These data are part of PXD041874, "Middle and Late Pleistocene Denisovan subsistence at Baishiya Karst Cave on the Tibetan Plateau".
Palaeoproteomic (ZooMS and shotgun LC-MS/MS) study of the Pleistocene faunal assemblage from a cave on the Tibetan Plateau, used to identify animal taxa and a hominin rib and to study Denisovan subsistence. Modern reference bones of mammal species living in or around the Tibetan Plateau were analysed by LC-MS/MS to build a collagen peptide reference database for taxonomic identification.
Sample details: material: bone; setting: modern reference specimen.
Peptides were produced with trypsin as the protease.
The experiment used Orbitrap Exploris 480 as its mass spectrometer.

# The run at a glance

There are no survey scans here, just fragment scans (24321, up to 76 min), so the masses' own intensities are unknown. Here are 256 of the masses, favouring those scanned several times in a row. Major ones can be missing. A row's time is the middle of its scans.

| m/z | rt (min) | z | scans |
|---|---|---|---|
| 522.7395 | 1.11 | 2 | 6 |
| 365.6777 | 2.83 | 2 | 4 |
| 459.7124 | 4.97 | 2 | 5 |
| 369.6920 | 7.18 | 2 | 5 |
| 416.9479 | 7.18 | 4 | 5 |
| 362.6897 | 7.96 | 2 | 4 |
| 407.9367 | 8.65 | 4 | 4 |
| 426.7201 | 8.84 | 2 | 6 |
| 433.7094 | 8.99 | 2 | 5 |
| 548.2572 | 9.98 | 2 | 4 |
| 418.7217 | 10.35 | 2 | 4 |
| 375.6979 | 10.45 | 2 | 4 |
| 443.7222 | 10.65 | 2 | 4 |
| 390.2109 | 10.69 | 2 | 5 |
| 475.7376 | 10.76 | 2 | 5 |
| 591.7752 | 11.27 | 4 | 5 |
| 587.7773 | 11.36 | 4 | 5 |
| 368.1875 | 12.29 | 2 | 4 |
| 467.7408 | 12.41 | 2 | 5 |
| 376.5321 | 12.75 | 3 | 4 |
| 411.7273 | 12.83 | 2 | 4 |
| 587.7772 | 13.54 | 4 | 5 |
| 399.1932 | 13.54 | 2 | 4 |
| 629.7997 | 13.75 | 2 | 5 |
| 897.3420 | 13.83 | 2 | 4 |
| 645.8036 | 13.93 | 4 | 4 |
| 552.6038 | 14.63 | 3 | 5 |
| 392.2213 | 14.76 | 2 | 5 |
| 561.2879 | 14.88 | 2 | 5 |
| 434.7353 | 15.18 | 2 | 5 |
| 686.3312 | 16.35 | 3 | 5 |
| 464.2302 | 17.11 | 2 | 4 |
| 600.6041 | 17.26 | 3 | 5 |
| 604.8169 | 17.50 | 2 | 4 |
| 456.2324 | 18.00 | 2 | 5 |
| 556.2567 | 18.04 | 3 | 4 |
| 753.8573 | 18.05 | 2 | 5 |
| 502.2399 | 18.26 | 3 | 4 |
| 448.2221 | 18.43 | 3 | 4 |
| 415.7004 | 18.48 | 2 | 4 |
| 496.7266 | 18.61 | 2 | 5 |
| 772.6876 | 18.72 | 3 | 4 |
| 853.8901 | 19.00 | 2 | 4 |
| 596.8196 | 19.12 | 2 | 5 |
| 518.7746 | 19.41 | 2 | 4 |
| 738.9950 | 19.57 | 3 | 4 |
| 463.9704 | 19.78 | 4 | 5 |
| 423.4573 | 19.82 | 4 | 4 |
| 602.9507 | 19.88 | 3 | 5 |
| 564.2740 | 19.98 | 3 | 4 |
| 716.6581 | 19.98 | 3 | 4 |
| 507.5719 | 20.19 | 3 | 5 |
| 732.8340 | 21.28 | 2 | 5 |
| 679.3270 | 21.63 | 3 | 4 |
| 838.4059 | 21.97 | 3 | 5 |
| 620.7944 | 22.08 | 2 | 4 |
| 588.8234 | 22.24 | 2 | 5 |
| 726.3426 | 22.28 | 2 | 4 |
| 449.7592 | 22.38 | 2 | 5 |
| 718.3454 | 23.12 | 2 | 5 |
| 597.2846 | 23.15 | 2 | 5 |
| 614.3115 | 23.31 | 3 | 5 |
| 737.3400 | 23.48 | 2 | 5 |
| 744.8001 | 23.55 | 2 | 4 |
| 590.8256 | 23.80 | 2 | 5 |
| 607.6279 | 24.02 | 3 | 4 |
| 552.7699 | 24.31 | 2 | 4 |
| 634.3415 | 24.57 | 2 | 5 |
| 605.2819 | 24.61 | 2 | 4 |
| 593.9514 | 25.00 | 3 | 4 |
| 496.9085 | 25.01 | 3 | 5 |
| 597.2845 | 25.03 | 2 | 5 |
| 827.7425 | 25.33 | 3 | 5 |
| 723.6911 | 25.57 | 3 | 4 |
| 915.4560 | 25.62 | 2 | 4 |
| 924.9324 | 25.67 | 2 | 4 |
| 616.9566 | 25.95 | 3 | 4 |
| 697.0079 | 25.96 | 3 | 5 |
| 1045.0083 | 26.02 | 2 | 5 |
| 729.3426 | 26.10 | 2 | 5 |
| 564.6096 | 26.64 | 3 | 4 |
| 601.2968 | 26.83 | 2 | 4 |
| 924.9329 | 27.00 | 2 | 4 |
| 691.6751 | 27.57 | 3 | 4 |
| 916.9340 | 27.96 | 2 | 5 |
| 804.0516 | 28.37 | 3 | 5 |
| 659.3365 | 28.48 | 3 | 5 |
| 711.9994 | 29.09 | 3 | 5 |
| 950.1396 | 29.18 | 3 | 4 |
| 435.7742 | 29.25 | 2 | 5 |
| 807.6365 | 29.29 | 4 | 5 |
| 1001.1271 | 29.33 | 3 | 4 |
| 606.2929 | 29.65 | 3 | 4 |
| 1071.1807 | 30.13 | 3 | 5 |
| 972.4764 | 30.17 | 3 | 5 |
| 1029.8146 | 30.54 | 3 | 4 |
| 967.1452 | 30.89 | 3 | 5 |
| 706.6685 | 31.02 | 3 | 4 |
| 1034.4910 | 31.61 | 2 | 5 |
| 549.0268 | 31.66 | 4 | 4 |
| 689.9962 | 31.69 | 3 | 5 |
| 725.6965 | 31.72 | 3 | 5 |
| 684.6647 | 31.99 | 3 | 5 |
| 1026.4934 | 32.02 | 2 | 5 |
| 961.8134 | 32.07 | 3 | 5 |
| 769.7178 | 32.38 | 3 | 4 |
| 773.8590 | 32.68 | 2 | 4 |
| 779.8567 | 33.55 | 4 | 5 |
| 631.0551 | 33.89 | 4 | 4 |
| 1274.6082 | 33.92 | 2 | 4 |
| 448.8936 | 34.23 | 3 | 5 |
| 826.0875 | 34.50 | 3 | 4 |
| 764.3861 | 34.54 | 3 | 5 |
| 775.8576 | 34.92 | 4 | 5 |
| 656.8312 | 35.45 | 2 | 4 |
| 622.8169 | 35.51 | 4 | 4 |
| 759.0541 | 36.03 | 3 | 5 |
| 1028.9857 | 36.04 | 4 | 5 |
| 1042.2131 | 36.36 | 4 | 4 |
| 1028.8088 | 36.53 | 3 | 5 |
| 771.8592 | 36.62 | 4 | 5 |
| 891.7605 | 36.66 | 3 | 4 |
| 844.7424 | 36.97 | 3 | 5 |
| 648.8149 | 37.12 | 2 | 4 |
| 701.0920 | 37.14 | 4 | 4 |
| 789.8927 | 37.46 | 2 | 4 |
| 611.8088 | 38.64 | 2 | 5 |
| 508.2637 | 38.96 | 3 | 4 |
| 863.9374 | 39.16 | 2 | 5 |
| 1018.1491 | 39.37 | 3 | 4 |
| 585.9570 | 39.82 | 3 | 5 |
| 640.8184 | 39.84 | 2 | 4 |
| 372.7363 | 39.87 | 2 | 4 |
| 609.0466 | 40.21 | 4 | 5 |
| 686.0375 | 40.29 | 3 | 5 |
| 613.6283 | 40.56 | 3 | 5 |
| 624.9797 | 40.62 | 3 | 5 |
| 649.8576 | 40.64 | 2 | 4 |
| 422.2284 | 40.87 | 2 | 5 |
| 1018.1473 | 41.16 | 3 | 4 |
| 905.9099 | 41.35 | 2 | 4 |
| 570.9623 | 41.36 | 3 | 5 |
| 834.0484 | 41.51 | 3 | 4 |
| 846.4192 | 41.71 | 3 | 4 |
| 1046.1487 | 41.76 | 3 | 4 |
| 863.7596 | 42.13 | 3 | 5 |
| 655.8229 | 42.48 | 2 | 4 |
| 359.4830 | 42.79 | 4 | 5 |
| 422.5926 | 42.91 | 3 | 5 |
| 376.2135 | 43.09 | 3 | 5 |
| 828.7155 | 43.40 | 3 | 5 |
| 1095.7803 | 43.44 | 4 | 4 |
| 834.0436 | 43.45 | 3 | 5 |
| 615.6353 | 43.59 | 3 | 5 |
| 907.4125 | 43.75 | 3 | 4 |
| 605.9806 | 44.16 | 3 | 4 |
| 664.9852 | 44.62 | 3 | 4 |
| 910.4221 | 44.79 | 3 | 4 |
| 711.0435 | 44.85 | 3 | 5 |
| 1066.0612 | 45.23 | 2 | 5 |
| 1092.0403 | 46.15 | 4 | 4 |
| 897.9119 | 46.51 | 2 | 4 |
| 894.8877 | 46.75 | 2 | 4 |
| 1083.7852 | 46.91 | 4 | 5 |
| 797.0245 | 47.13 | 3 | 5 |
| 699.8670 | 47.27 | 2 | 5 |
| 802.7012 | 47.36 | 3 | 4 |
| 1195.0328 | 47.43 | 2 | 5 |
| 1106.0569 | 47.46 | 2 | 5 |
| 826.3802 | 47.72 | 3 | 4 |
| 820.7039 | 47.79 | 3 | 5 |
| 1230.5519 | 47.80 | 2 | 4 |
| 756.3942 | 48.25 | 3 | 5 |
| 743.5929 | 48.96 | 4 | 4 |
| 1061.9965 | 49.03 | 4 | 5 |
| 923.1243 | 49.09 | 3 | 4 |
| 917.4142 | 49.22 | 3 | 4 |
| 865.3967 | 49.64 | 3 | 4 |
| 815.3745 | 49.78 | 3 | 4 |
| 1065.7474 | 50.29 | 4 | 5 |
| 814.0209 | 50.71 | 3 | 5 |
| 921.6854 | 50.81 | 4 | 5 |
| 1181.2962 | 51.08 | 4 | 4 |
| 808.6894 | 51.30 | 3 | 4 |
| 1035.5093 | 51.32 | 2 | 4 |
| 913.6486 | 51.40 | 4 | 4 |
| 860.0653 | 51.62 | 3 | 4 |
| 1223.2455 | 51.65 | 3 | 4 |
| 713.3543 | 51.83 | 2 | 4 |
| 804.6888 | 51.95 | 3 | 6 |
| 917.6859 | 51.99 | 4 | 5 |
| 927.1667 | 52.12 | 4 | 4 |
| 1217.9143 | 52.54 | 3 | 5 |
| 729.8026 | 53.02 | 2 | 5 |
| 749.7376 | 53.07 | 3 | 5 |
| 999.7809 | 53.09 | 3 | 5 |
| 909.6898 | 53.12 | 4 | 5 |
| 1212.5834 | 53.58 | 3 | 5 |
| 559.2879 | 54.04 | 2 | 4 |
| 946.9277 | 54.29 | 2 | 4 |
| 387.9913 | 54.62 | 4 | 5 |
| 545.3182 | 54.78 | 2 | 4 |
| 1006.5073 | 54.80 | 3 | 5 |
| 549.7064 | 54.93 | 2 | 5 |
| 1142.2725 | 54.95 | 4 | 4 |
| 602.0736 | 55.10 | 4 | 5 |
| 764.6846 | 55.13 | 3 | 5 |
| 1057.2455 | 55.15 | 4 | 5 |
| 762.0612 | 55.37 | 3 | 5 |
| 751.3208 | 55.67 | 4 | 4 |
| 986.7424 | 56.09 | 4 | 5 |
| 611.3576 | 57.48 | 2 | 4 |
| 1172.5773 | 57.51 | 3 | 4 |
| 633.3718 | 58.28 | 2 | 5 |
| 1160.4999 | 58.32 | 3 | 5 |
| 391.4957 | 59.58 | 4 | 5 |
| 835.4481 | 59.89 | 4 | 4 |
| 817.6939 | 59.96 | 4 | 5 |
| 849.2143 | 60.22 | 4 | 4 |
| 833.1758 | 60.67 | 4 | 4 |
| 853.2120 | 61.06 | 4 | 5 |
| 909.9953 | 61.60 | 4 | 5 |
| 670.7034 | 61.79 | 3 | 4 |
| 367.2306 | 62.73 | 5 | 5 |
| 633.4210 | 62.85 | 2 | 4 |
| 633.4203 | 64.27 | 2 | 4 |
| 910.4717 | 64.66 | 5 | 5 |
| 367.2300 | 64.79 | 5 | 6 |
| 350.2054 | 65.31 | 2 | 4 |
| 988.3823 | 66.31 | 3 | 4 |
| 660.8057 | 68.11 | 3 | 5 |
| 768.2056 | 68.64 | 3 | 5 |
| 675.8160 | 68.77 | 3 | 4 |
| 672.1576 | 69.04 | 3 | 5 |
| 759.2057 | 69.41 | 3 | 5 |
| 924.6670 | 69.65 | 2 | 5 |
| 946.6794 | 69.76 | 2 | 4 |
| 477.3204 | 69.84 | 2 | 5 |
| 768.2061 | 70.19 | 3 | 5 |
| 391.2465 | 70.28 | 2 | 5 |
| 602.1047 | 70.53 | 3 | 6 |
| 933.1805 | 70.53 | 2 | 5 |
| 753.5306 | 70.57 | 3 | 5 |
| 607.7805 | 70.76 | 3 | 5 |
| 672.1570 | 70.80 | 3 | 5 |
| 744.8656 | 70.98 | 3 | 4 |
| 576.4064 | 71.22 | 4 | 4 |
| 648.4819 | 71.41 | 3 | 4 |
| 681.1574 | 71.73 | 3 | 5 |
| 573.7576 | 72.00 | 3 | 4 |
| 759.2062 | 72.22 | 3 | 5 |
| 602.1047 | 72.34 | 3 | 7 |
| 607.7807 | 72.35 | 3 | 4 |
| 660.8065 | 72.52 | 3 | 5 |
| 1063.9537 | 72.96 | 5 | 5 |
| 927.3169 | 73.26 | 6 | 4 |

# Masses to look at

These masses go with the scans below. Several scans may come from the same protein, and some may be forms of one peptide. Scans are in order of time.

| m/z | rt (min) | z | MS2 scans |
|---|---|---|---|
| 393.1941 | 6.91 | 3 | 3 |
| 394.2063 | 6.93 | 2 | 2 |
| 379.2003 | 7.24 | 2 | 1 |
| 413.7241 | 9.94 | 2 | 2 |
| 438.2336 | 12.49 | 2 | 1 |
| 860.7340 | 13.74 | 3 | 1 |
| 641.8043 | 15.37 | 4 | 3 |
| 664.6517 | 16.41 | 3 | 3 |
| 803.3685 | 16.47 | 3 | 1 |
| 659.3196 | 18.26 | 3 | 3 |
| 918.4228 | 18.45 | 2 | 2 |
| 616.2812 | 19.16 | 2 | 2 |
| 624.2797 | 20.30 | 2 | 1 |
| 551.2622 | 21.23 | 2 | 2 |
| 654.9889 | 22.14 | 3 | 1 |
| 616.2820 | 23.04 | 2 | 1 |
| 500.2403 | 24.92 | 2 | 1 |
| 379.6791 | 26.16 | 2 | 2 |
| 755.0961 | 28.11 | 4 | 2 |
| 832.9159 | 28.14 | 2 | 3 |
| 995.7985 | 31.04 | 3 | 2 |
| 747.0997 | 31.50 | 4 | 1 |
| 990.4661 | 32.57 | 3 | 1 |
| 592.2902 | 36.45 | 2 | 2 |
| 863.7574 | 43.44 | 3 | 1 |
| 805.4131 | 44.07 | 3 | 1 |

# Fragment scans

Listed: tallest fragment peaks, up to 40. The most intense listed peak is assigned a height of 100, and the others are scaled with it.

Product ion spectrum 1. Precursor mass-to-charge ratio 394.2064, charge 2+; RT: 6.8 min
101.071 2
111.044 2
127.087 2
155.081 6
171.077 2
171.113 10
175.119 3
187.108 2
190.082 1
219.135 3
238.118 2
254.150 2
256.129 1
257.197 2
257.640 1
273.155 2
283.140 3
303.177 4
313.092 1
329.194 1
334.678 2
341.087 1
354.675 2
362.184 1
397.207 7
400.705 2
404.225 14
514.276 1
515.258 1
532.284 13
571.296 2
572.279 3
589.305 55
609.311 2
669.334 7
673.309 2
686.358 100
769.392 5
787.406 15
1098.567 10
Peptide: TPGQTGAR (confidence 0.99)
Fragment ions: y1 = 175.119; y3 = 303.177; y4 = 404.225; y5 = 532.284; y6 = 589.305; y7 = 686.358; b3 = 256.129; y5-H2O = 514.276; y5-NH3 = 515.258; y5-H2O++ = 257.640; y6-H2O = 571.296; y6-NH3 = 572.279; y7-NH3 = 669.334; y7-H2O++ = 334.678; b3-H2O = 238.118; a2 = 171.113; precursor = 787.406; int. PG-CO = 127.087; int. PG = 155.081; int. PGQ = 283.140; imm(Q) = 101.071

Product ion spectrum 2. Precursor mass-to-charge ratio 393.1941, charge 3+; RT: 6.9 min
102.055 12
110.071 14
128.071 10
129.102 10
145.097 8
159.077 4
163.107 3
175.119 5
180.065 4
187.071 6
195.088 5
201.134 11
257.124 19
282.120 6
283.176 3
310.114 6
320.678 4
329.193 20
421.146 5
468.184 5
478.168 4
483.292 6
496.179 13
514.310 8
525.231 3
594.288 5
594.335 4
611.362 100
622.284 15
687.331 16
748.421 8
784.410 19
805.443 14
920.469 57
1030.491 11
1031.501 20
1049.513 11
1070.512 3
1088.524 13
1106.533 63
Peptide: AGEDGHPGKPGR (confidence 0.99)
Fragment ions: y1 = 175.119; y3 = 329.193; y5 = 514.310; y6 = 611.362; y7 = 748.421; y8 = 805.443; y9 = 920.469; y10 = 1049.513; y11 = 1106.533; y6-NH3 = 594.335; y10-H2O = 1031.501; y11-H2O = 1088.524; int. GE-CO = 159.077; int. GE = 187.071; int. GH = 195.088; int. PGK = 283.176; int. DGH = 310.114; imm(E) = 102.055; imm(H) = 110.071

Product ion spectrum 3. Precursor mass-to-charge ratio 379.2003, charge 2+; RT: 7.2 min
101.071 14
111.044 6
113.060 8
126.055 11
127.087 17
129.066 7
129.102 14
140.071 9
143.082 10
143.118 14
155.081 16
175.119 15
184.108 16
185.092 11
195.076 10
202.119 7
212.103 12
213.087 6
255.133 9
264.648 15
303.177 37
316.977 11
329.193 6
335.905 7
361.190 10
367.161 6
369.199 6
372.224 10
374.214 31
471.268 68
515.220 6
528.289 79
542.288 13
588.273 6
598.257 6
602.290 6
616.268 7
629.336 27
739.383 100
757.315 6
Peptide: QTGPAGAR (confidence 0.99)
Fragment ions: y1 = 175.119; y3 = 303.177; y4 = 374.214; y5 = 471.268; y6 = 528.289; y6++ = 264.648; y7 = 629.336; b2-H2O = 212.103; b2-NH3 = 213.087; b4-NH3 = 367.161; a1 = 101.071; a2 = 202.119; int. GP-CO = 127.087; int. AG = 129.066; int. GP = 155.081

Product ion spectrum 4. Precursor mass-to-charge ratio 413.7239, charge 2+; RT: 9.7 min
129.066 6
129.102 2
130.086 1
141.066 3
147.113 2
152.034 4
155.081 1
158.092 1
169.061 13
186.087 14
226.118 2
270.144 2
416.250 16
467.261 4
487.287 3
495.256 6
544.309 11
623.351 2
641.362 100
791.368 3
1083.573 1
Peptide: GQPGAP[Oxidation]GVK (confidence 0.70); or anything else (confidence 0.30)
Fragment ions: y1 = 147.113; y4 = 416.250; y5 = 487.287; y6 = 544.309; y7 = 641.362; b2 = 186.087; y1-H2O = 129.102; y1-NH3 = 130.086; b2-NH3 = 169.061; a2 = 158.092; int. GA = 129.066; int. PG = 155.081; int. QP = 226.118; int. P[Oxidation]GV = 270.144; int. PGAP[Oxidation]GV = 495.256

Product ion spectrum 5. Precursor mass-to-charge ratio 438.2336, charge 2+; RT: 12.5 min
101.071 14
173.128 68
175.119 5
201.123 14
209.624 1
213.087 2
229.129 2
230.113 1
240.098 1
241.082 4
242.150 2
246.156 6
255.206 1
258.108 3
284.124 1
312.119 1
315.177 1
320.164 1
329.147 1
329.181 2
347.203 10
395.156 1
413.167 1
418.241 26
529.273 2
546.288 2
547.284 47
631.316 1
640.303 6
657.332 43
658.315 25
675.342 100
Peptide: SLQEATAR (confidence 0.99)
Fragment ions: y1 = 175.119; y2 = 246.156; y3 = 347.203; y4 = 418.241; y4++ = 209.624; y5 = 547.284; y6 = 675.342; b2 = 201.123; b3 = 329.181; y2-NH3 = 229.129; y5-H2O = 529.273; y6-H2O = 657.332; y6-NH3 = 658.315; a2 = 173.128; int. QE-CO = 230.113; int. QE-H2O = 240.098; int. LQ = 242.150; int. QE = 258.108; int. QEA = 329.147; imm(Q) = 101.071

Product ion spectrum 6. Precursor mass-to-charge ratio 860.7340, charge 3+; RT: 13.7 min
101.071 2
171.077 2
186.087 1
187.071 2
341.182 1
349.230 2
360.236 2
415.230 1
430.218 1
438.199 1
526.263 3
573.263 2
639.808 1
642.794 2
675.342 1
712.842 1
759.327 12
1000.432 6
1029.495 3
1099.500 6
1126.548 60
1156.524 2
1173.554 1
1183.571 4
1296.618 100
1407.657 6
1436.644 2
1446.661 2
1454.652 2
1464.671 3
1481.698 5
Peptide: GESGNKGEP[Oxidation]GAVGQP[Oxidation]GPP[Oxidation]GPSGEEGKR (confidence 0.70); or anything else (confidence 0.30)
Fragment ions: y3 = 360.236; y6 = 675.342; y8++ = 430.218; y10 = 1029.495; y11 = 1126.548; y12 = 1183.571; y13 = 1296.618; y14++ = 712.842; y15 = 1481.698; b2 = 187.071; b6 = 573.263; b8 = 759.327; b11 = 1000.432; b12 = 1099.500; b13 = 1156.524; b14++ = 642.794; b16 = 1454.652; y13-H2O++ = 639.808; y14-NH3 = 1407.657; y15-NH3 = 1464.671; b16-H2O = 1436.644; int. P[Oxidation]G = 171.077; int. GQ = 186.087; int. P[Oxidation]GAV = 341.182; int. P[Oxidation]GPP[Oxidation]G = 438.199; int. P[Oxidation]GAVGQ = 526.263; imm(Q) = 101.071

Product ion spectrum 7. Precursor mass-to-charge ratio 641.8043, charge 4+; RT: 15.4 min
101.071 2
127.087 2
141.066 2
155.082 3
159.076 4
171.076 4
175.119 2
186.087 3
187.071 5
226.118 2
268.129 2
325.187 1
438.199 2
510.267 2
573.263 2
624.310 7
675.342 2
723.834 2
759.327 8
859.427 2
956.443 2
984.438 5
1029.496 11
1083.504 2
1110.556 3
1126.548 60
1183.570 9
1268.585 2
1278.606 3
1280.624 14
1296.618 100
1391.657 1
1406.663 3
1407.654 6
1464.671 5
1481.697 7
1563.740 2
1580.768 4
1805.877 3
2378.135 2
Peptide: GESGNKGEPGAVGQP[Oxidation]GPP[Oxidation]GPSGEEGKR (confidence 0.40); or anything else (confidence 0.60)
Fragment ions: y1 = 175.119; y6 = 675.342; y8 = 859.427; y10 = 1029.496; y11 = 1126.548; y12 = 1183.570; y13 = 1296.618; y15 = 1481.697; y16 = 1580.768; y19 = 1805.877; y25 = 2378.135; b2 = 187.071; b6 = 573.263; b8 = 759.327; b11 = 984.438; b12 = 1083.504; b14 = 1268.585; y13-H2O = 1278.606; y14-H2O = 1406.663; y14-NH3 = 1407.654; y15-NH3 = 1464.671; y16-NH3 = 1563.740; a2 = 159.076; a11 = 956.443; int. PG-CO = 127.087; int. PG = 155.082; int. P[Oxidation]G = 171.076; int. GQ = 186.087; int. PGA = 226.118; int. P[Oxidation]GP = 268.129; int. PGAV = 325.187; int. P[Oxidation]GPP[Oxidation]G = 438.199; int. PGAVGQ = 510.267; imm(Q) = 101.071

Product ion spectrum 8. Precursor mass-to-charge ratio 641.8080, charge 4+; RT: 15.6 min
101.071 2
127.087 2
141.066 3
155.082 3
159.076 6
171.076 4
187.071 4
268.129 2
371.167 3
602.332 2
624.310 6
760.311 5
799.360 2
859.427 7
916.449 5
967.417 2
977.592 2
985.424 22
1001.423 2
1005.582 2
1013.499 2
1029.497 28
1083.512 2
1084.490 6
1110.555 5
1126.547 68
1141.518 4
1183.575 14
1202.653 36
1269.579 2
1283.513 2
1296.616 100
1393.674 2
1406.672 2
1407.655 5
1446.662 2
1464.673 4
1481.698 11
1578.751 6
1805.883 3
Peptide: GESGNKGEPGAVGQP[Oxidation]GPP[Oxidation]GPSGEEGKR (confidence 0.40); or anything else (confidence 0.60)
Fragment ions: y8 = 859.427; y9 = 916.449; y10 = 1029.497; y11 = 1126.547; y12 = 1183.575; y13 = 1296.616; y15 = 1481.698; y19 = 1805.883; b2 = 187.071; b12 = 1083.512; y14-H2O = 1406.672; y14-NH3 = 1407.655; y15-NH3 = 1464.673; b11-NH3 = 967.417; a2 = 159.076; int. PG-CO = 127.087; int. PG = 155.082; int. P[Oxidation]G = 171.076; int. P[Oxidation]GP = 268.129; imm(Q) = 101.071

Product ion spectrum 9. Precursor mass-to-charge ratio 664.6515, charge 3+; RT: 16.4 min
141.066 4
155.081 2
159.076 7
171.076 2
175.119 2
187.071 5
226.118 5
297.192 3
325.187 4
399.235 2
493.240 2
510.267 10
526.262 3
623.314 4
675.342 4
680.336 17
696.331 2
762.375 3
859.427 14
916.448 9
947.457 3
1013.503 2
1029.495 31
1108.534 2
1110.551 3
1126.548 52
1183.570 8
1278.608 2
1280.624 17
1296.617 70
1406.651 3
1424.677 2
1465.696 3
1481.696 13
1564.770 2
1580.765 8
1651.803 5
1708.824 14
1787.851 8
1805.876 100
Peptide: GEPGAVGQP[Oxidation]GPP[Oxidation]GPSGEEGKR (confidence 0.70); or anything else (confidence 0.30)
Fragment ions: y1 = 175.119; y6 = 675.342; y7 = 762.375; y8 = 859.427; y9 = 916.448; y10 = 1029.495; y11 = 1126.548; y12 = 1183.570; y13 = 1296.617; y14 = 1424.677; y15 = 1481.696; y16 = 1580.765; y17 = 1651.803; y18 = 1708.824; y19 = 1805.876; b2 = 187.071; b8 = 696.331; y11-H2O = 1108.534; y13-H2O = 1278.608; y19-H2O = 1787.851; b6-H2O = 493.240; a2 = 159.076; int. PG = 155.081; int. P[Oxidation]G = 171.076; int. PGA = 226.118; int. PGAV = 325.187; int. PGAVGQ = 510.267

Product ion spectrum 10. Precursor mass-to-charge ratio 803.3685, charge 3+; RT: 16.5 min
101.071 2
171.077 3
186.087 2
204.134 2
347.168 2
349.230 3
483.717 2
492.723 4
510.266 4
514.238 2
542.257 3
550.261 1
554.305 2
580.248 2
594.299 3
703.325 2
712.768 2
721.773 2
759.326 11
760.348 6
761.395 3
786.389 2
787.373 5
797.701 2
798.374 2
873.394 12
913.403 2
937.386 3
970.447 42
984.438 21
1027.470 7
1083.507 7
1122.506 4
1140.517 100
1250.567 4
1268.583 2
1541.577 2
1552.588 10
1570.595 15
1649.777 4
Peptide: GESGNKGEPGAVGQP[Oxidation]GPP[Oxidation]GPSGEEGK (confidence 0.40); or anything else (confidence 0.60)
Fragment ions: y2 = 204.134; y7 = 703.325; y8 = 760.348; y9 = 873.394; y10 = 970.447; y11 = 1027.470; y11++ = 514.238; y18 = 1649.777; b8 = 759.326; b10 = 913.403; b11 = 984.438; b11++ = 492.723; b12 = 1083.507; b12++ = 542.257; b13 = 1140.517; b14 = 1268.583; b11-H2O++ = 483.717; b14-H2O = 1250.567; precursor-NH3+++ = 797.701; int. P[Oxidation]G = 171.077; int. GQ = 186.087; int. PGAVGQ = 510.266; imm(Q) = 101.071

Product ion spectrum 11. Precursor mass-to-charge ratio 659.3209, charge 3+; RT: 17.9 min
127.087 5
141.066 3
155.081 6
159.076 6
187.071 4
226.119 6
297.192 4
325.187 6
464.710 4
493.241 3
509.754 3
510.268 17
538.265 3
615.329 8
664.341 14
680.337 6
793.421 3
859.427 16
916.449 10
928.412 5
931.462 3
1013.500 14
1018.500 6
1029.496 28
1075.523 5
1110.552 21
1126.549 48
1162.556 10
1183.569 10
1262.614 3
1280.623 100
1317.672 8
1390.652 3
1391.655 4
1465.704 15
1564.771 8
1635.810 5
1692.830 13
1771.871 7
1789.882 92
Peptide: GEPGAVGQPGPP[Oxidation]GPSGEEGKR (confidence 0.60); or GEPGAVGQP[Oxidation]GPPGPSGEEGKR (confidence 0.05); or anything else (confidence 0.35)
The fragments leave the site open.
Fragment ions, taking the likeliest candidate: y8 = 859.427; y9 = 916.449; y10 = 1029.496; y11 = 1126.549; y12 = 1183.569; y13 = 1280.623; y15 = 1465.704; y16 = 1564.771; y17 = 1635.810; y18 = 1692.830; y19 = 1789.882; b2 = 187.071; y13-H2O = 1262.614; y14-NH3 = 1391.655; y19-H2O = 1771.871; b6-H2O = 493.241; a2 = 159.076; int. PG-CO = 127.087; int. PG = 155.081; int. QP = 226.119; int. PGAV = 325.187; int. PGAVGQ = 510.268

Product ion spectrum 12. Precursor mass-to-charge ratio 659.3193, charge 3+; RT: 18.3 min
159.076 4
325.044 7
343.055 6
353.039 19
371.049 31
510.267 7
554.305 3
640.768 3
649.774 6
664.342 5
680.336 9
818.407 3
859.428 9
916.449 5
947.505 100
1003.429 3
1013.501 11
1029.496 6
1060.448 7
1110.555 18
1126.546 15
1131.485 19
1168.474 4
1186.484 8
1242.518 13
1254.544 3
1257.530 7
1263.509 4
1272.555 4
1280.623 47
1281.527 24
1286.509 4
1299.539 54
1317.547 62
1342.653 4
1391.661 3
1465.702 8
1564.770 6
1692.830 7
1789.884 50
Peptide: GEPGAVGQP[Oxidation]GPPGPSGEEGKR (confidence 0.40); or GEPGAVGQPGPP[Oxidation]GPSGEEGKR (confidence 0.30); or anything else (confidence 0.30)
The fragments leave the site open.
Fragment ions, taking the likeliest candidate: y8 = 859.428; y9 = 916.449; y10 = 1013.501; y11 = 1110.555; y13 = 1280.623; y15 = 1465.702; y16 = 1564.770; y17++ = 818.407; y18 = 1692.830; y19 = 1789.884; y14-NH3 = 1391.661; a2 = 159.076; int. PGAVGQ = 510.267

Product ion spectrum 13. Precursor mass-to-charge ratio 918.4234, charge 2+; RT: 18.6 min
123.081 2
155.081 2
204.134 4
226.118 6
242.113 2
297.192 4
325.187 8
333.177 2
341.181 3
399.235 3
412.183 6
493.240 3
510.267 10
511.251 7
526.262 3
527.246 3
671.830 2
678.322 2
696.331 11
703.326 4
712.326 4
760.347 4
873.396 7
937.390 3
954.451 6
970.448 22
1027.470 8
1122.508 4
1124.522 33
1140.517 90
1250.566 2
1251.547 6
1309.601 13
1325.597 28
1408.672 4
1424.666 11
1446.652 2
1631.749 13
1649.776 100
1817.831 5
Peptide: GEPGAVGQP[Oxidation]GPP[Oxidation]GPSGEEGK (confidence 0.75); or anything else (confidence 0.25)
Fragment ions: y2 = 204.134; y3 = 333.177; y7 = 703.326; y8 = 760.347; y9 = 873.396; y10 = 970.448; y11 = 1027.470; y12 = 1140.517; y14 = 1325.597; y15 = 1424.666; y18 = 1649.776; b5 = 412.183; b6 = 511.251; b8 = 696.331; y12-H2O = 1122.508; y13-H2O = 1250.566; y13-NH3 = 1251.547; b6-H2O = 493.240; b8-H2O = 678.322; int. PG = 155.081; int. PGA = 226.118; int. QP[Oxidation] = 242.113; int. PGAV = 325.187; int. PGAVGQ = 510.267

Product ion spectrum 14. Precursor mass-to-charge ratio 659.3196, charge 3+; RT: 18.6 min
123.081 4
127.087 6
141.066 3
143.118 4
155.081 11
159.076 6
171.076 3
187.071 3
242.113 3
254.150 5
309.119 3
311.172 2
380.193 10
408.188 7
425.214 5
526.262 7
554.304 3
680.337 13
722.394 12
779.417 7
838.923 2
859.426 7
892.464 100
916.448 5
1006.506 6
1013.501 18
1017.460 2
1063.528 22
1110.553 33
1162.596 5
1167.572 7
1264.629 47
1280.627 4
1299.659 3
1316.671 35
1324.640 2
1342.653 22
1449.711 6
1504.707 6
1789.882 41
Peptide: GEP[Oxidation]GAVGQPGPPGPSGEEGKR (confidence 0.40); or anything else (confidence 0.60)
Fragment ions: y8 = 859.426; y9 = 916.448; y10 = 1013.501; y11 = 1110.553; y12 = 1167.572; y13 = 1264.629; y15 = 1449.711; y18++ = 838.923; y19 = 1789.882; b2 = 187.071; a2 = 159.076; int. P[Oxidation]GA = 242.113; int. QPGP = 380.193; int. P[Oxidation]GAVGQ = 526.262

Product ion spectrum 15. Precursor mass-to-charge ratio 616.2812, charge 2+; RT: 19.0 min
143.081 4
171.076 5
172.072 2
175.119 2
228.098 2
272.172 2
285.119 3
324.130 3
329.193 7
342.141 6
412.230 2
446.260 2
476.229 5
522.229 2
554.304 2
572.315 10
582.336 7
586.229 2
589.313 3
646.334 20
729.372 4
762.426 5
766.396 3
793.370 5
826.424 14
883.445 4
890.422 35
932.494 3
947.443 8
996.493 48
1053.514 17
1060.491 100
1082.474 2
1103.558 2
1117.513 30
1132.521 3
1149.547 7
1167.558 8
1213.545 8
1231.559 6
Peptide: GGGP[Oxidation]GPM[Oxidation]GLM[Oxidation]GPR (confidence 0.70); or anything else (confidence 0.30)
Fragment ions: y1 = 175.119; y2 = 272.172; y3 = 329.193; y4 = 476.229; y5 = 589.313; y6 = 646.334; y7 = 793.370; y8 = 890.422; y9 = 947.443; y10 = 1060.491; y11 = 1117.513; b3 = 172.072; b4 = 285.119; b5 = 342.141; b7 = 586.229; y4-CH4SO = 412.230; y6-CH4SO = 582.336; y7-CH4SO = 729.372; y8-CH4SO = 826.424; y9-CH4SO = 883.445; y10-CH4SO = 996.493; y11-CH4SO = 1053.514; b5-H2O = 324.130; b7-CH4SO = 522.229; precursor = 1231.559; int. GP[Oxidation]-CO = 143.081; int. GP[Oxidation] = 171.076; int. GGP[Oxidation] = 228.098

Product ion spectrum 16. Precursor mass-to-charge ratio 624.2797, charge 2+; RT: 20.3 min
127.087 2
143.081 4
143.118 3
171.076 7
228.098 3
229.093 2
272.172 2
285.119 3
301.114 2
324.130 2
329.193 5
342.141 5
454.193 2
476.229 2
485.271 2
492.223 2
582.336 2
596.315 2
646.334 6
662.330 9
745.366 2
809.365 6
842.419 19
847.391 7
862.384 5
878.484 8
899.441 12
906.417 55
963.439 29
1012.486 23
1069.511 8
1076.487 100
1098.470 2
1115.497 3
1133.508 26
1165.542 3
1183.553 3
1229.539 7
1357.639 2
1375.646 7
Peptide: none found

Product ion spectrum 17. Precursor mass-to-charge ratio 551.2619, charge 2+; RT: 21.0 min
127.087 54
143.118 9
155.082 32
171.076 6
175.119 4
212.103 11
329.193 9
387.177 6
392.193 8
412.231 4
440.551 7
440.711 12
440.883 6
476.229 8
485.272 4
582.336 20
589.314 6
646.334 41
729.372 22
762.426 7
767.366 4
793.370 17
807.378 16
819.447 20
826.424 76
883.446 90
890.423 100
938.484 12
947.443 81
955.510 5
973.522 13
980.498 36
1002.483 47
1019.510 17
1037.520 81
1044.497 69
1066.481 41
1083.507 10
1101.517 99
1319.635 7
Peptide: GPGPM[Oxidation]GLM[Oxidation]GPR (confidence 0.99)
Fragment ions: y1 = 175.119; y3 = 329.193; y4 = 476.229; y5 = 589.314; y6 = 646.334; y7 = 793.370; y8 = 890.423; y9 = 947.443; y10 = 1044.497; b2 = 155.082; b3 = 212.103; y4-CH4SO = 412.231; y6-CH4SO = 582.336; y7-CH4SO = 729.372; y8-CH4SO = 826.424; y9-CH4SO = 883.446; y10-CH4SO = 980.498; b5-CH4SO = 392.193; a2 = 127.087; precursor = 1101.517

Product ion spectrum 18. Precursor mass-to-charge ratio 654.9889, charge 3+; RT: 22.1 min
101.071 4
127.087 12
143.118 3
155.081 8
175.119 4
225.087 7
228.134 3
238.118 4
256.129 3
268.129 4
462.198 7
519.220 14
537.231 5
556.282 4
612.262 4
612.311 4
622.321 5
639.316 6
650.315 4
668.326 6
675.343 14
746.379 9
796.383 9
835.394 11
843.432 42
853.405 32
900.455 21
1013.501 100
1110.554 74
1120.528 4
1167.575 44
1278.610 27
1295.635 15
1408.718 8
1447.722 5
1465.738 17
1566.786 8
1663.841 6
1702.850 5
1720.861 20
Peptide: GEPGAVGQPGPPGPSGEEGKR picked at isotope +3 (confidence 0.40); or GEPGAVGQ[Deamidated]PGPPGPSGEEGKR picked at isotope +2 (confidence 0.10); or anything else (confidence 0.50)
Deamidation and a 13C precursor both add about 1 Da.
Fragment ions, taking the likeliest candidate: y1 = 175.119; y6 = 675.343; y10 = 1013.501; y11 = 1110.554; y12 = 1167.575; a3 = 256.129; int. PG-CO = 127.087; int. PG = 155.081; int. GAV = 228.134; imm(Q) = 101.071

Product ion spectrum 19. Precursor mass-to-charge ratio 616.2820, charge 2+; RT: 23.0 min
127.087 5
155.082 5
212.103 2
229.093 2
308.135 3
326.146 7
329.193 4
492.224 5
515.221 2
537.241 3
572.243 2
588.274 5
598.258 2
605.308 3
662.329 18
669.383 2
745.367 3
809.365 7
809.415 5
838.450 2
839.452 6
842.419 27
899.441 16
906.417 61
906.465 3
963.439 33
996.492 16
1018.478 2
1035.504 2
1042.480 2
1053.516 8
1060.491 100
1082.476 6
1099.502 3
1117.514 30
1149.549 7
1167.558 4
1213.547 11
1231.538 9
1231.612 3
Peptide: GGGPGPM[Oxidation]GLM[Dioxidation]GPR (confidence 0.85); or anything else (confidence 0.15)
Fragment ions: y3 = 329.193; y4 = 492.224; y5 = 605.308; y6 = 662.329; y7 = 809.365; y8 = 906.417; y9 = 963.439; y10 = 1060.491; y11 = 1117.514; b5 = 326.146; y7-CH4SO = 745.367; y8-CH4SO = 842.419; y9-CH4SO = 899.441; y10-CH4SO = 996.492; y11-CH4SO = 1053.516; b5-H2O = 308.135; int. GP-CO = 127.087; int. GP = 155.082; int. GGP = 212.103

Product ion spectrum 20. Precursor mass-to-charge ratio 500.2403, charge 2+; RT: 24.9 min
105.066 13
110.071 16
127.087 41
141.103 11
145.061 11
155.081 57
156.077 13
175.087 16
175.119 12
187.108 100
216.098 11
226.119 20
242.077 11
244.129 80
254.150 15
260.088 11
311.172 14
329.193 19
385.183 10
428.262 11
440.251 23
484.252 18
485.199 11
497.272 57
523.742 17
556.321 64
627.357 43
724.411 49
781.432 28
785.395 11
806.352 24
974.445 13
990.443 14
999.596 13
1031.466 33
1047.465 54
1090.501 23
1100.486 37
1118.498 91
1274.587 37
Peptide: GSDGSVGPVGPA (confidence 0.99)
Fragment ions: y2 = 187.108; y3 = 244.129; y5 = 440.251; y6 = 497.272; b2 = 145.061; b3 = 260.088; y3-H2O = 226.119; b3-H2O = 242.077; b6-H2O = 485.199; int. VGP = 254.150; int. GPVG = 311.172

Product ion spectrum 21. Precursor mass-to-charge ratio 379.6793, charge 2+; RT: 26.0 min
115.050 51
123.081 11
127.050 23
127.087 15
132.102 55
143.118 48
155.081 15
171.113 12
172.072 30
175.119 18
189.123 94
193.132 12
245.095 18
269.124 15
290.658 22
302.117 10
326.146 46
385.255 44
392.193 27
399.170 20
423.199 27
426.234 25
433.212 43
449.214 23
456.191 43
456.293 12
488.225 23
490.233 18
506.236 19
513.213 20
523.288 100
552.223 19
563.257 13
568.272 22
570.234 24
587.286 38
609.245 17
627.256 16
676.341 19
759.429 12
Against scan 19, this peptide measures about 473.21 Da lighter. The peaks in common include that scan's b5. Moved by the same mass: that scan's y5 to 132.102 (y1 here), y6 to 189.123 (y2 here), y8 to 433.212 (y4 here), y9 to 490.233 (y5 here), y10 to 587.286 (y6 here).
Peptide: GGGPGPM[Oxidation]GL (confidence 0.70); or GGGPGP[Oxidation]MGL (confidence 0.25)
The fragments leave the site open.
Fragment ions, taking the likeliest candidate: y1 = 132.102; y2 = 189.123; y4 = 433.212; y5 = 490.233; y6 = 587.286; b2 = 115.050; b3 = 172.072; b4 = 269.124; b5 = 326.146; b6 = 423.199; b7 = 570.234; b8 = 627.256; y2-H2O = 171.113; y5-CH4SO = 426.234; y6-CH4SO = 523.288; b7-CH4SO = 506.236; b7-H2O = 552.223; b8-CH4SO = 563.257; b8-H2O = 609.245; int. GP-CO = 127.087; int. GP = 155.081; int. PM[Oxidation] = 245.095; int. GPM[Oxidation] = 302.117; int. PGPM[Oxidation] = 399.170; int. PGPM[Oxidation]G = 456.191

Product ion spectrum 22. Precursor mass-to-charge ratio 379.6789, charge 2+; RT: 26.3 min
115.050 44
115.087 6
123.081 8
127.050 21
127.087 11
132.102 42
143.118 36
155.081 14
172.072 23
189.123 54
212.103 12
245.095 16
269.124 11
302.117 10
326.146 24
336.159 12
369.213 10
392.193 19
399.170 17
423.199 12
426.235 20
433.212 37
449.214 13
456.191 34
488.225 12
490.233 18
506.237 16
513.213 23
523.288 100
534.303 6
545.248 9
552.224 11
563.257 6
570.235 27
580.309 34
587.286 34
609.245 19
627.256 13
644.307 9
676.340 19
Against scan 19, this peptide measures about 473.21 Da lighter. Recurring here: that scan's b5. Moved by the same mass: scan 19's y5 to 132.102 (y1 here), y6 to 189.123 (y2 here), y7 to 336.159 (y3 here), y8 to 433.212 (y4 here), y9 to 490.233 (y5 here).
Peptide: GGGPGPM[Oxidation]GL (confidence 0.95)
Fragment ions: y1 = 132.102; y2 = 189.123; y3 = 336.159; y4 = 433.212; y5 = 490.233; y6 = 587.286; y7 = 644.307; b2 = 115.050; b3 = 172.072; b4 = 269.124; b5 = 326.146; b6 = 423.199; b7 = 570.235; b8 = 627.256; y4-CH4SO = 369.213; y5-CH4SO = 426.235; y6-CH4SO = 523.288; y7-CH4SO = 580.309; b7-CH4SO = 506.237; b7-H2O = 552.224; b8-CH4SO = 563.257; b8-H2O = 609.245; int. GP-CO = 127.087; int. GP = 155.081; int. GGP = 212.103; int. PM[Oxidation] = 245.095; int. GPM[Oxidation] = 302.117; int. PGPM[Oxidation] = 399.170; int. PGPM[Oxidation]G = 456.191

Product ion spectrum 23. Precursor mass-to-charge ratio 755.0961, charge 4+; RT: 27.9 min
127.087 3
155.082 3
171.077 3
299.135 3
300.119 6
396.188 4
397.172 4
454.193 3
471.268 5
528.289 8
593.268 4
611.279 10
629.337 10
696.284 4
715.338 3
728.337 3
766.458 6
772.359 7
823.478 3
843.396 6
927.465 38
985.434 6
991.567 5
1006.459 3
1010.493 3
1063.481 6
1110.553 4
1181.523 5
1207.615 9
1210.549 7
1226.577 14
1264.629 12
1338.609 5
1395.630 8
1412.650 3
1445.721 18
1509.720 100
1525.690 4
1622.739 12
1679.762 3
Peptide: GPP[Oxidation]GASGAP[Oxidation]GPQGFQGPP[Oxidation]GEP[Oxidation]GEP[Oxidation]GQTGPAGAR (confidence 0.35); or anything else (confidence 0.65)
Fragment ions: y5 = 471.268; y6 = 528.289; y7 = 629.337; y10 = 927.465; y13 = 1226.577; y15 = 1412.650; y16 = 1525.690; y17 = 1622.739; y18 = 1679.762; b2 = 155.082; b5 = 396.188; b8 = 611.279; b12 = 1006.459; b13 = 1063.481; b14 = 1210.549; b15 = 1338.609; b16 = 1395.630; b8-H2O = 593.268; a2 = 127.087; int. P[Oxidation]G = 171.077; int. P[Oxidation]GQ = 299.135; int. P[Oxidation]GE = 300.119; int. PP[Oxidation]GE = 397.172

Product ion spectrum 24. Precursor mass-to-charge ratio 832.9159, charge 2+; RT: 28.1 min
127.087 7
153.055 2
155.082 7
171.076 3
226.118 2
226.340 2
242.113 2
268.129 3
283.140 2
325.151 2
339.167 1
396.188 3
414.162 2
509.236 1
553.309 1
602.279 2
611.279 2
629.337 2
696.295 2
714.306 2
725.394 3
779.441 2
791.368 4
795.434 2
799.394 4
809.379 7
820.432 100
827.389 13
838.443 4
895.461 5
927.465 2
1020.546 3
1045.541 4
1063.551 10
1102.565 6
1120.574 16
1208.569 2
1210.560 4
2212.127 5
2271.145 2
Peptide: GSTGEIGPAGP[Oxidation]P[Oxidation]GPP[Oxidation]GLR (confidence 0.25); or GSTGEIGPAGP[Oxidation]PGP[Oxidation]P[Oxidation]GLR (confidence 0.05); or anything else (confidence 0.70)
The fragments leave the site open.
Fragment ions, taking the likeliest candidate: y7 = 725.394; y8 = 838.443; y9 = 895.461; y11 = 1063.551; y12 = 1120.574; b7 = 602.279; b10 = 827.389; b5-H2O = 414.162; b10-H2O = 809.379; a10 = 799.394; int. GPA = 226.118; int. AGP[Oxidation] = 242.113; int. P[Oxidation]GP = 268.129; int. GPAG = 283.140; int. GPP[Oxidation]G = 325.151; int. PAGP[Oxidation] = 339.167; int. PAGP[Oxidation]P[Oxidation]G = 509.236

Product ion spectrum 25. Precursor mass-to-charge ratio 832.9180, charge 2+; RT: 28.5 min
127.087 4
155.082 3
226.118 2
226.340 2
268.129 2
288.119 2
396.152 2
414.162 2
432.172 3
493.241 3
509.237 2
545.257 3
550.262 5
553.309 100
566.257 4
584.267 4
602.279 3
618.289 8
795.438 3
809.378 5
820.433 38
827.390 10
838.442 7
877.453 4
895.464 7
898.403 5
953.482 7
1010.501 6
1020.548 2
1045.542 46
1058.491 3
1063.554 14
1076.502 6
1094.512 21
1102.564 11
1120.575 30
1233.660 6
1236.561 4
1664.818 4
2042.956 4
Peptide: GSTGEIGPAGPP[Oxidation]GP[Oxidation]P[Oxidation]GLR (confidence 0.30); or GSTGEIGPAGP[Oxidation]P[Oxidation]GPP[Oxidation]GLR (confidence 0.05); or anything else (confidence 0.65)
The fragments leave the site open.
Fragment ions, taking the likeliest candidate: y8 = 838.442; y9 = 895.464; y11 = 1063.554; y12 = 1120.575; y13 = 1233.660; b5 = 432.172; b6 = 545.257; b7 = 602.279; b10 = 827.390; b13 = 1094.512; b5-H2O = 414.162; b7-H2O = 584.267; b10-H2O = 809.378; b13-H2O = 1076.502; precursor = 1664.818; int. GPA = 226.118; int. GPP[Oxidation] = 268.129; int. TGE = 288.119; int. PAGPP[Oxidation]G = 493.241

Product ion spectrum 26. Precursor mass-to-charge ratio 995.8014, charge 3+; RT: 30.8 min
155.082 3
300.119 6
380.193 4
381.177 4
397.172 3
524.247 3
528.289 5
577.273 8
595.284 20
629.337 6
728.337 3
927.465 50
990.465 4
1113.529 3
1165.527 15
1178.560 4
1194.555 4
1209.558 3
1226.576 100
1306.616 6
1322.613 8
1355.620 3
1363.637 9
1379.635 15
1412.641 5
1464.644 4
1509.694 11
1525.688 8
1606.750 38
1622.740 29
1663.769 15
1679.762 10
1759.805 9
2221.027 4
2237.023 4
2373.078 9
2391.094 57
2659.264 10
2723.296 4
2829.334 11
Peptide: GPPGASGAP[Oxidation]GPQGFQGPPGEP[Oxidation]GEP[Oxidation]GQTGPAGAR (confidence 0.35); or anything else (confidence 0.65)
Fragment ions: y6 = 528.289; y7 = 629.337; y10 = 927.465; y12 = 1113.529; y13 = 1226.576; y14 = 1355.620; y15 = 1412.641; y16 = 1509.694; y17 = 1606.750; y18 = 1663.769; y23 = 2221.027; y25 = 2391.094; b2 = 155.082; b5 = 380.193; b7 = 524.247; b8 = 595.284; b12 = 990.465; b14 = 1194.555; b15 = 1322.613; b16 = 1379.635; b20 = 1759.805; y13-NH3 = 1209.558; y25-H2O = 2373.078; b8-H2O = 577.273; int. GEP[Oxidation] = 300.119; int. PPGE = 381.177; int. PGEP[Oxidation] = 397.172

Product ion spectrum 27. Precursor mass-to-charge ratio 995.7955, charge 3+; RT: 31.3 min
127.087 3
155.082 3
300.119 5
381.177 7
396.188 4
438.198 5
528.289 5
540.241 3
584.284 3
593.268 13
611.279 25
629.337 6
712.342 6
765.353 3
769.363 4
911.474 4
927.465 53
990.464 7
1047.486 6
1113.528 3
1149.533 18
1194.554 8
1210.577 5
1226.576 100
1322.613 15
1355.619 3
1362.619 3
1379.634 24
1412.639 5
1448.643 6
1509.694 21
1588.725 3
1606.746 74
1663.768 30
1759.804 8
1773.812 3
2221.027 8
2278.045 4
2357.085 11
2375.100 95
Peptide: GPP[Oxidation]GASGAPGPQGFQGPPGEP[Oxidation]GEP[Oxidation]GQTGPAGAR (confidence 0.70); or anything else (confidence 0.30)
Fragment ions: y6 = 528.289; y7 = 629.337; y10 = 927.465; y12 = 1113.528; y13 = 1226.576; y14 = 1355.619; y15 = 1412.639; y16 = 1509.694; y17 = 1606.746; y18 = 1663.768; y23 = 2221.027; y24 = 2278.045; y25 = 2375.100; b2 = 155.082; b5 = 396.188; b7 = 540.241; b8 = 611.279; b10 = 765.353; b12 = 990.464; b13 = 1047.486; b14 = 1194.554; b15 = 1322.613; b16 = 1379.634; b20 = 1759.804; y17-H2O = 1588.725; y19-H2O = 1773.812; b8-H2O = 593.268; b16-NH3 = 1362.619; a2 = 127.087; int. GEP[Oxidation] = 300.119; int. PPGE = 381.177; int. PGPQGF = 584.284

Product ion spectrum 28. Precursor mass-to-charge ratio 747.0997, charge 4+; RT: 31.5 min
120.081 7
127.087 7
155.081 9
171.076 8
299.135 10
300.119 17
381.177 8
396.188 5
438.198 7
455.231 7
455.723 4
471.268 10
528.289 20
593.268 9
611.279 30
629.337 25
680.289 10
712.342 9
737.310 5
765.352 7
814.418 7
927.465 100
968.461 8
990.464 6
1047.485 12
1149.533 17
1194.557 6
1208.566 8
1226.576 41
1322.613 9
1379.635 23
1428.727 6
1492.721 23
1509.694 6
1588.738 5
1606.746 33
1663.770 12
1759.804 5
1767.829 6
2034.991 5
Relative to scan 3, the neutral mass is about 2227.98 Da heavier. Shared peaks include that scan's y5, y6 and y7.
Peptide: GPP[Oxidation]GASGAPGPQGFQGPPGEP[Oxidation]GEP[Oxidation]GQTGPAGAR (confidence 0.65); or anything else (confidence 0.35)
Fragment ions: y5 = 471.268; y6 = 528.289; y7 = 629.337; y9 = 814.418; y10 = 927.465; y13 = 1226.576; y16 = 1509.694; y17 = 1606.746; y18 = 1663.770; b2 = 155.081; b5 = 396.188; b8 = 611.279; b10 = 765.352; b12 = 990.464; b13 = 1047.485; b14 = 1194.557; b15 = 1322.613; b16 = 1379.635; b20 = 1759.804; y10-H2O++ = 455.231; y10-NH3++ = 455.723; y13-H2O = 1208.566; y17-H2O = 1588.738; b8-H2O = 593.268; a2 = 127.087; int. P[Oxidation]G = 171.076; int. P[Oxidation]GQ = 299.135; int. GEP[Oxidation] = 300.119; int. PPGE = 381.177; imm(F) = 120.081

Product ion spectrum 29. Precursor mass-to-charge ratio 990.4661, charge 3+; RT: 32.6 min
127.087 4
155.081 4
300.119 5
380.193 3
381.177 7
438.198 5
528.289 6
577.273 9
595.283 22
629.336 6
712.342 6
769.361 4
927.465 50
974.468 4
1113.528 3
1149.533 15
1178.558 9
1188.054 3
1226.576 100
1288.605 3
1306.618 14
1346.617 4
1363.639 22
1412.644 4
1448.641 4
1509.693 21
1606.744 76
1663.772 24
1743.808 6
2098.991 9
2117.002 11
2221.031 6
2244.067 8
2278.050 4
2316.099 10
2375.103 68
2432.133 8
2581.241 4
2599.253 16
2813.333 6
Peptide: GPPGASGAPGPQGFQGPPGEP[Oxidation]GEP[Oxidation]GQTGPAGAR (confidence 0.75); or anything else (confidence 0.25)
Fragment ions: y6 = 528.289; y7 = 629.336; y10 = 927.465; y12 = 1113.528; y13 = 1226.576; y15 = 1412.644; y16 = 1509.693; y17 = 1606.744; y18 = 1663.772; y23 = 2221.031; y24 = 2278.050; y25 = 2375.103; y25++ = 1188.054; b2 = 155.081; b5 = 380.193; b8 = 595.283; b12 = 974.468; b14 = 1178.558; b15 = 1306.618; b16 = 1363.639; b20 = 1743.808; b8-H2O = 577.273; b15-H2O = 1288.605; b16-NH3 = 1346.617; a2 = 127.087; int. GEP[Oxidation] = 300.119; int. PPGE = 381.177

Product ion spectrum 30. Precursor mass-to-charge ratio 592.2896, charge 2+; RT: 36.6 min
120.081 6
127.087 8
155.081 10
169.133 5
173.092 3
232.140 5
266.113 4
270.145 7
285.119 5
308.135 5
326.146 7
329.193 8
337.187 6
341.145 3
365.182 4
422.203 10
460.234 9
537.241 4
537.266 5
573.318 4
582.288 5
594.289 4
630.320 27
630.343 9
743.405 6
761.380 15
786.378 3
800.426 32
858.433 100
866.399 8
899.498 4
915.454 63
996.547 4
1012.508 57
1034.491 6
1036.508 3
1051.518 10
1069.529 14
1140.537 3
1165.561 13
Relative to scan 19, this peptide measures about 47.98 Da lighter. Recurring here: that scan's b5 and y3. Moved by the same mass: scan 19's y7 to 761.380, y8 to 858.433, y9 to 915.454, y10 to 1012.508, y11 to 1069.529.
Peptide: GGGPGPMGLMGPR (confidence 0.99)
Fragment ions: y3 = 329.193; y4 = 460.234; y5 = 573.318; y6 = 630.343; y7 = 761.380; y8 = 858.433; y9 = 915.454; y10 = 1012.508; y11 = 1069.529; b5 = 326.146; b5-H2O = 308.135; int. GP-CO = 127.087; int. GP = 155.081

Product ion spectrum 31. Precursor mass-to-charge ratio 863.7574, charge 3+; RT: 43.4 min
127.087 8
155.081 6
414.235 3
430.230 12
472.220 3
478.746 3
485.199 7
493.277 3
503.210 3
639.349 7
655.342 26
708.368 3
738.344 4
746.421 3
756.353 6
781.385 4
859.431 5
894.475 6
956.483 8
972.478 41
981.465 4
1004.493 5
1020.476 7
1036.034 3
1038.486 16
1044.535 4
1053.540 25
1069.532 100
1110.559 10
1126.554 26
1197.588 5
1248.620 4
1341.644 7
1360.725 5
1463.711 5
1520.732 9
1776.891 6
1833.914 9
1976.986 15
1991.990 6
Peptide: GSDGSVGPVGPAGPIGSAGPP[Oxidation]GFP[Oxidation]GAP[Oxidation]GPK (confidence 0.20); or GSDGSVGPVGPAGPIGSAGP[Oxidation]PGFP[Oxidation]GAP[Oxidation]GPK (confidence 0.10); or anything else (confidence 0.70)
The fragments leave the site open.
Fragment ions, taking the likeliest candidate: y4 = 414.235; y7 = 655.342; y9 = 859.431; y10 = 972.478; y11 = 1069.532; y12 = 1126.554; y13 = 1197.588; y15 = 1341.644; y20 = 1776.891; y21 = 1833.914; b6 = 503.210; b9 = 756.353; b12 = 981.465; b13 = 1038.486; b15 = 1248.620; b18 = 1463.711; b19 = 1520.732; b6-H2O = 485.199; b9-H2O = 738.344; b13-H2O = 1020.476; int. GP-CO = 127.087; int. GP = 155.081; int. PAGPIG = 493.277

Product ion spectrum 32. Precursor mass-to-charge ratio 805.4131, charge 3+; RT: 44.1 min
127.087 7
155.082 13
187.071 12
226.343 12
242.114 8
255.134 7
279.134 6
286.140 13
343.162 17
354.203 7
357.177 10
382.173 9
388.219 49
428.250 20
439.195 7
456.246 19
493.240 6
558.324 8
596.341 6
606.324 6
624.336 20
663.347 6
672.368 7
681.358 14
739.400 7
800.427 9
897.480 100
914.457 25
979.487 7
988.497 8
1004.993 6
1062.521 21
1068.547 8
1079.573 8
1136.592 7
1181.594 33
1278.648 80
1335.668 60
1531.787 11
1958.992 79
Peptide: GEVGLP[Oxidation]GLSGPVGPP[Oxidation]GNPGANGLP[Oxidation]GAK (confidence 0.70); or anything else (confidence 0.30)
Fragment ions: y4 = 388.219; y6 = 558.324; y7 = 672.368; y9 = 800.427; y10 = 897.480; y12 = 1068.547; y13 = 1181.594; y14 = 1278.648; y15 = 1335.668; y17 = 1531.787; y22 = 1958.992; b2 = 187.071; b3 = 286.140; b4 = 343.162; b5 = 456.246; b8 = 739.400; b12 = 1079.573; b13 = 1136.592; a5 = 428.250; int. GP-CO = 127.087; int. GP = 155.082; int. SGP = 242.114; int. PP[Oxidation]GN = 382.173; int. P[Oxidation]GNPG = 439.195

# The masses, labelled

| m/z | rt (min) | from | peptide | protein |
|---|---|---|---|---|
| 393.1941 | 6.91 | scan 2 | AGEDGHPGKPGR | COL1A2 |
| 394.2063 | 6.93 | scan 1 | TPGQTGAR | COL1A2 |
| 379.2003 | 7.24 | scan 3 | QTGPAGAR | COL1A2 |
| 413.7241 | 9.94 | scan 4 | GQPGAP[Oxidation]GVK (uncertain) | COL1A2, if the peptide is right |
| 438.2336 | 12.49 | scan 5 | SLQEATAR | COL1A2 |
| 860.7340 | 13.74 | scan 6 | GESGNKGEP[Oxidation]GAVGQP[Oxidation]GPP[Oxidation]GPSGEEGKR (uncertain) | COL1A2, if the peptide is right |
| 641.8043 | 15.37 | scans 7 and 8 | GESGNKGEPGAVGQP[Oxidation]GPP[Oxidation]GPSGEEGKR (only a guess) | COL1A2, if the peptide is right |
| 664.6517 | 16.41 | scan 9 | GEPGAVGQP[Oxidation]GPP[Oxidation]GPSGEEGKR (uncertain) | COL1A2, if the peptide is right |
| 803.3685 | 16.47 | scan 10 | GESGNKGEPGAVGQP[Oxidation]GPP[Oxidation]GPSGEEGK (only a guess) | COL1A2, if the peptide is right |
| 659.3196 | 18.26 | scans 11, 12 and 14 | GEPGAVGQPGPP[Oxidation]GPSGEEGKR (uncertain) | COL1A2, if the peptide is right |
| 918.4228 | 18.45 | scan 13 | GEPGAVGQP[Oxidation]GPP[Oxidation]GPSGEEGK (uncertain) | COL1A2, if the peptide is right |
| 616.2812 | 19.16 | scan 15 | GGGP[Oxidation]GPM[Oxidation]GLM[Oxidation]GPR (uncertain) | COL1A2, if the peptide is right |
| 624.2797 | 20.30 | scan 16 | no label | - |
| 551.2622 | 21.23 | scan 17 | GPGPM[Oxidation]GLM[Oxidation]GPR | COL1A2 |
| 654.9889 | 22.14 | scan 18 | GEPGAVGQPGPPGPSGEEGKR picked at isotope +3 (only a guess) | COL1A2, if the peptide is right |
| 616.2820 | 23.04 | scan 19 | GGGPGPM[Oxidation]GLM[Dioxidation]GPR | COL1A2 |
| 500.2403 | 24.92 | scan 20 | GSDGSVGPVGPA | COL1A2 |
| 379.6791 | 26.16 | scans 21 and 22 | GGGPGPM[Oxidation]GL | COL1A2 |
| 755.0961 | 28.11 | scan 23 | GPP[Oxidation]GASGAP[Oxidation]GPQGFQGPP[Oxidation]GEP[Oxidation]GEP[Oxidation]GQTGPAGAR (only a guess) | COL1A2, if the peptide is right |
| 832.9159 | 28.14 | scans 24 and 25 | GSTGEIGPAGPP[Oxidation]GP[Oxidation]P[Oxidation]GLR (only a guess) | COL1A2, if the peptide is right |
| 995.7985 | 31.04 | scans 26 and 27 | GPP[Oxidation]GASGAPGPQGFQGPPGEP[Oxidation]GEP[Oxidation]GQTGPAGAR (uncertain) | COL1A2, if the peptide is right |
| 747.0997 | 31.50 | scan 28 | GPP[Oxidation]GASGAPGPQGFQGPPGEP[Oxidation]GEP[Oxidation]GQTGPAGAR (uncertain) | COL1A2, if the peptide is right |
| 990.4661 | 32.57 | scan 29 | GPPGASGAPGPQGFQGPPGEP[Oxidation]GEP[Oxidation]GQTGPAGAR (uncertain) | COL1A2, if the peptide is right |
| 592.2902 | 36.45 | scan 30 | GGGPGPMGLMGPR | COL1A2 |
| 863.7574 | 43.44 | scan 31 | GSDGSVGPVGPAGPIGSAGPP[Oxidation]GFP[Oxidation]GAP[Oxidation]GPK (only a guess) | COL1A2, if the peptide is right |
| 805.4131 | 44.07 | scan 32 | GEVGLP[Oxidation]GLSGPVGPP[Oxidation]GNPGANGLP[Oxidation]GAK (uncertain) | COL1A2, if the peptide is right |

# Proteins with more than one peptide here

- Scans 1, 2, 3, 5, 17, 19, 20, 21, 22 and 30: 8 peptides of Collagen type I alpha 2 chain (COL1A2, A0A8C6E6G6, Moschus moschiferus). These scans cover residues 24-31, 85-97, 123-130, 139-150, 207-214 and 233-244 of its 1364 residues. Scans 4, 6, 7, 8, 9, 10, 11, 12, 13, 14, 15, 18, 23, 24, 25, 26, 27, 28, 29, 31 and 32 may belong here too.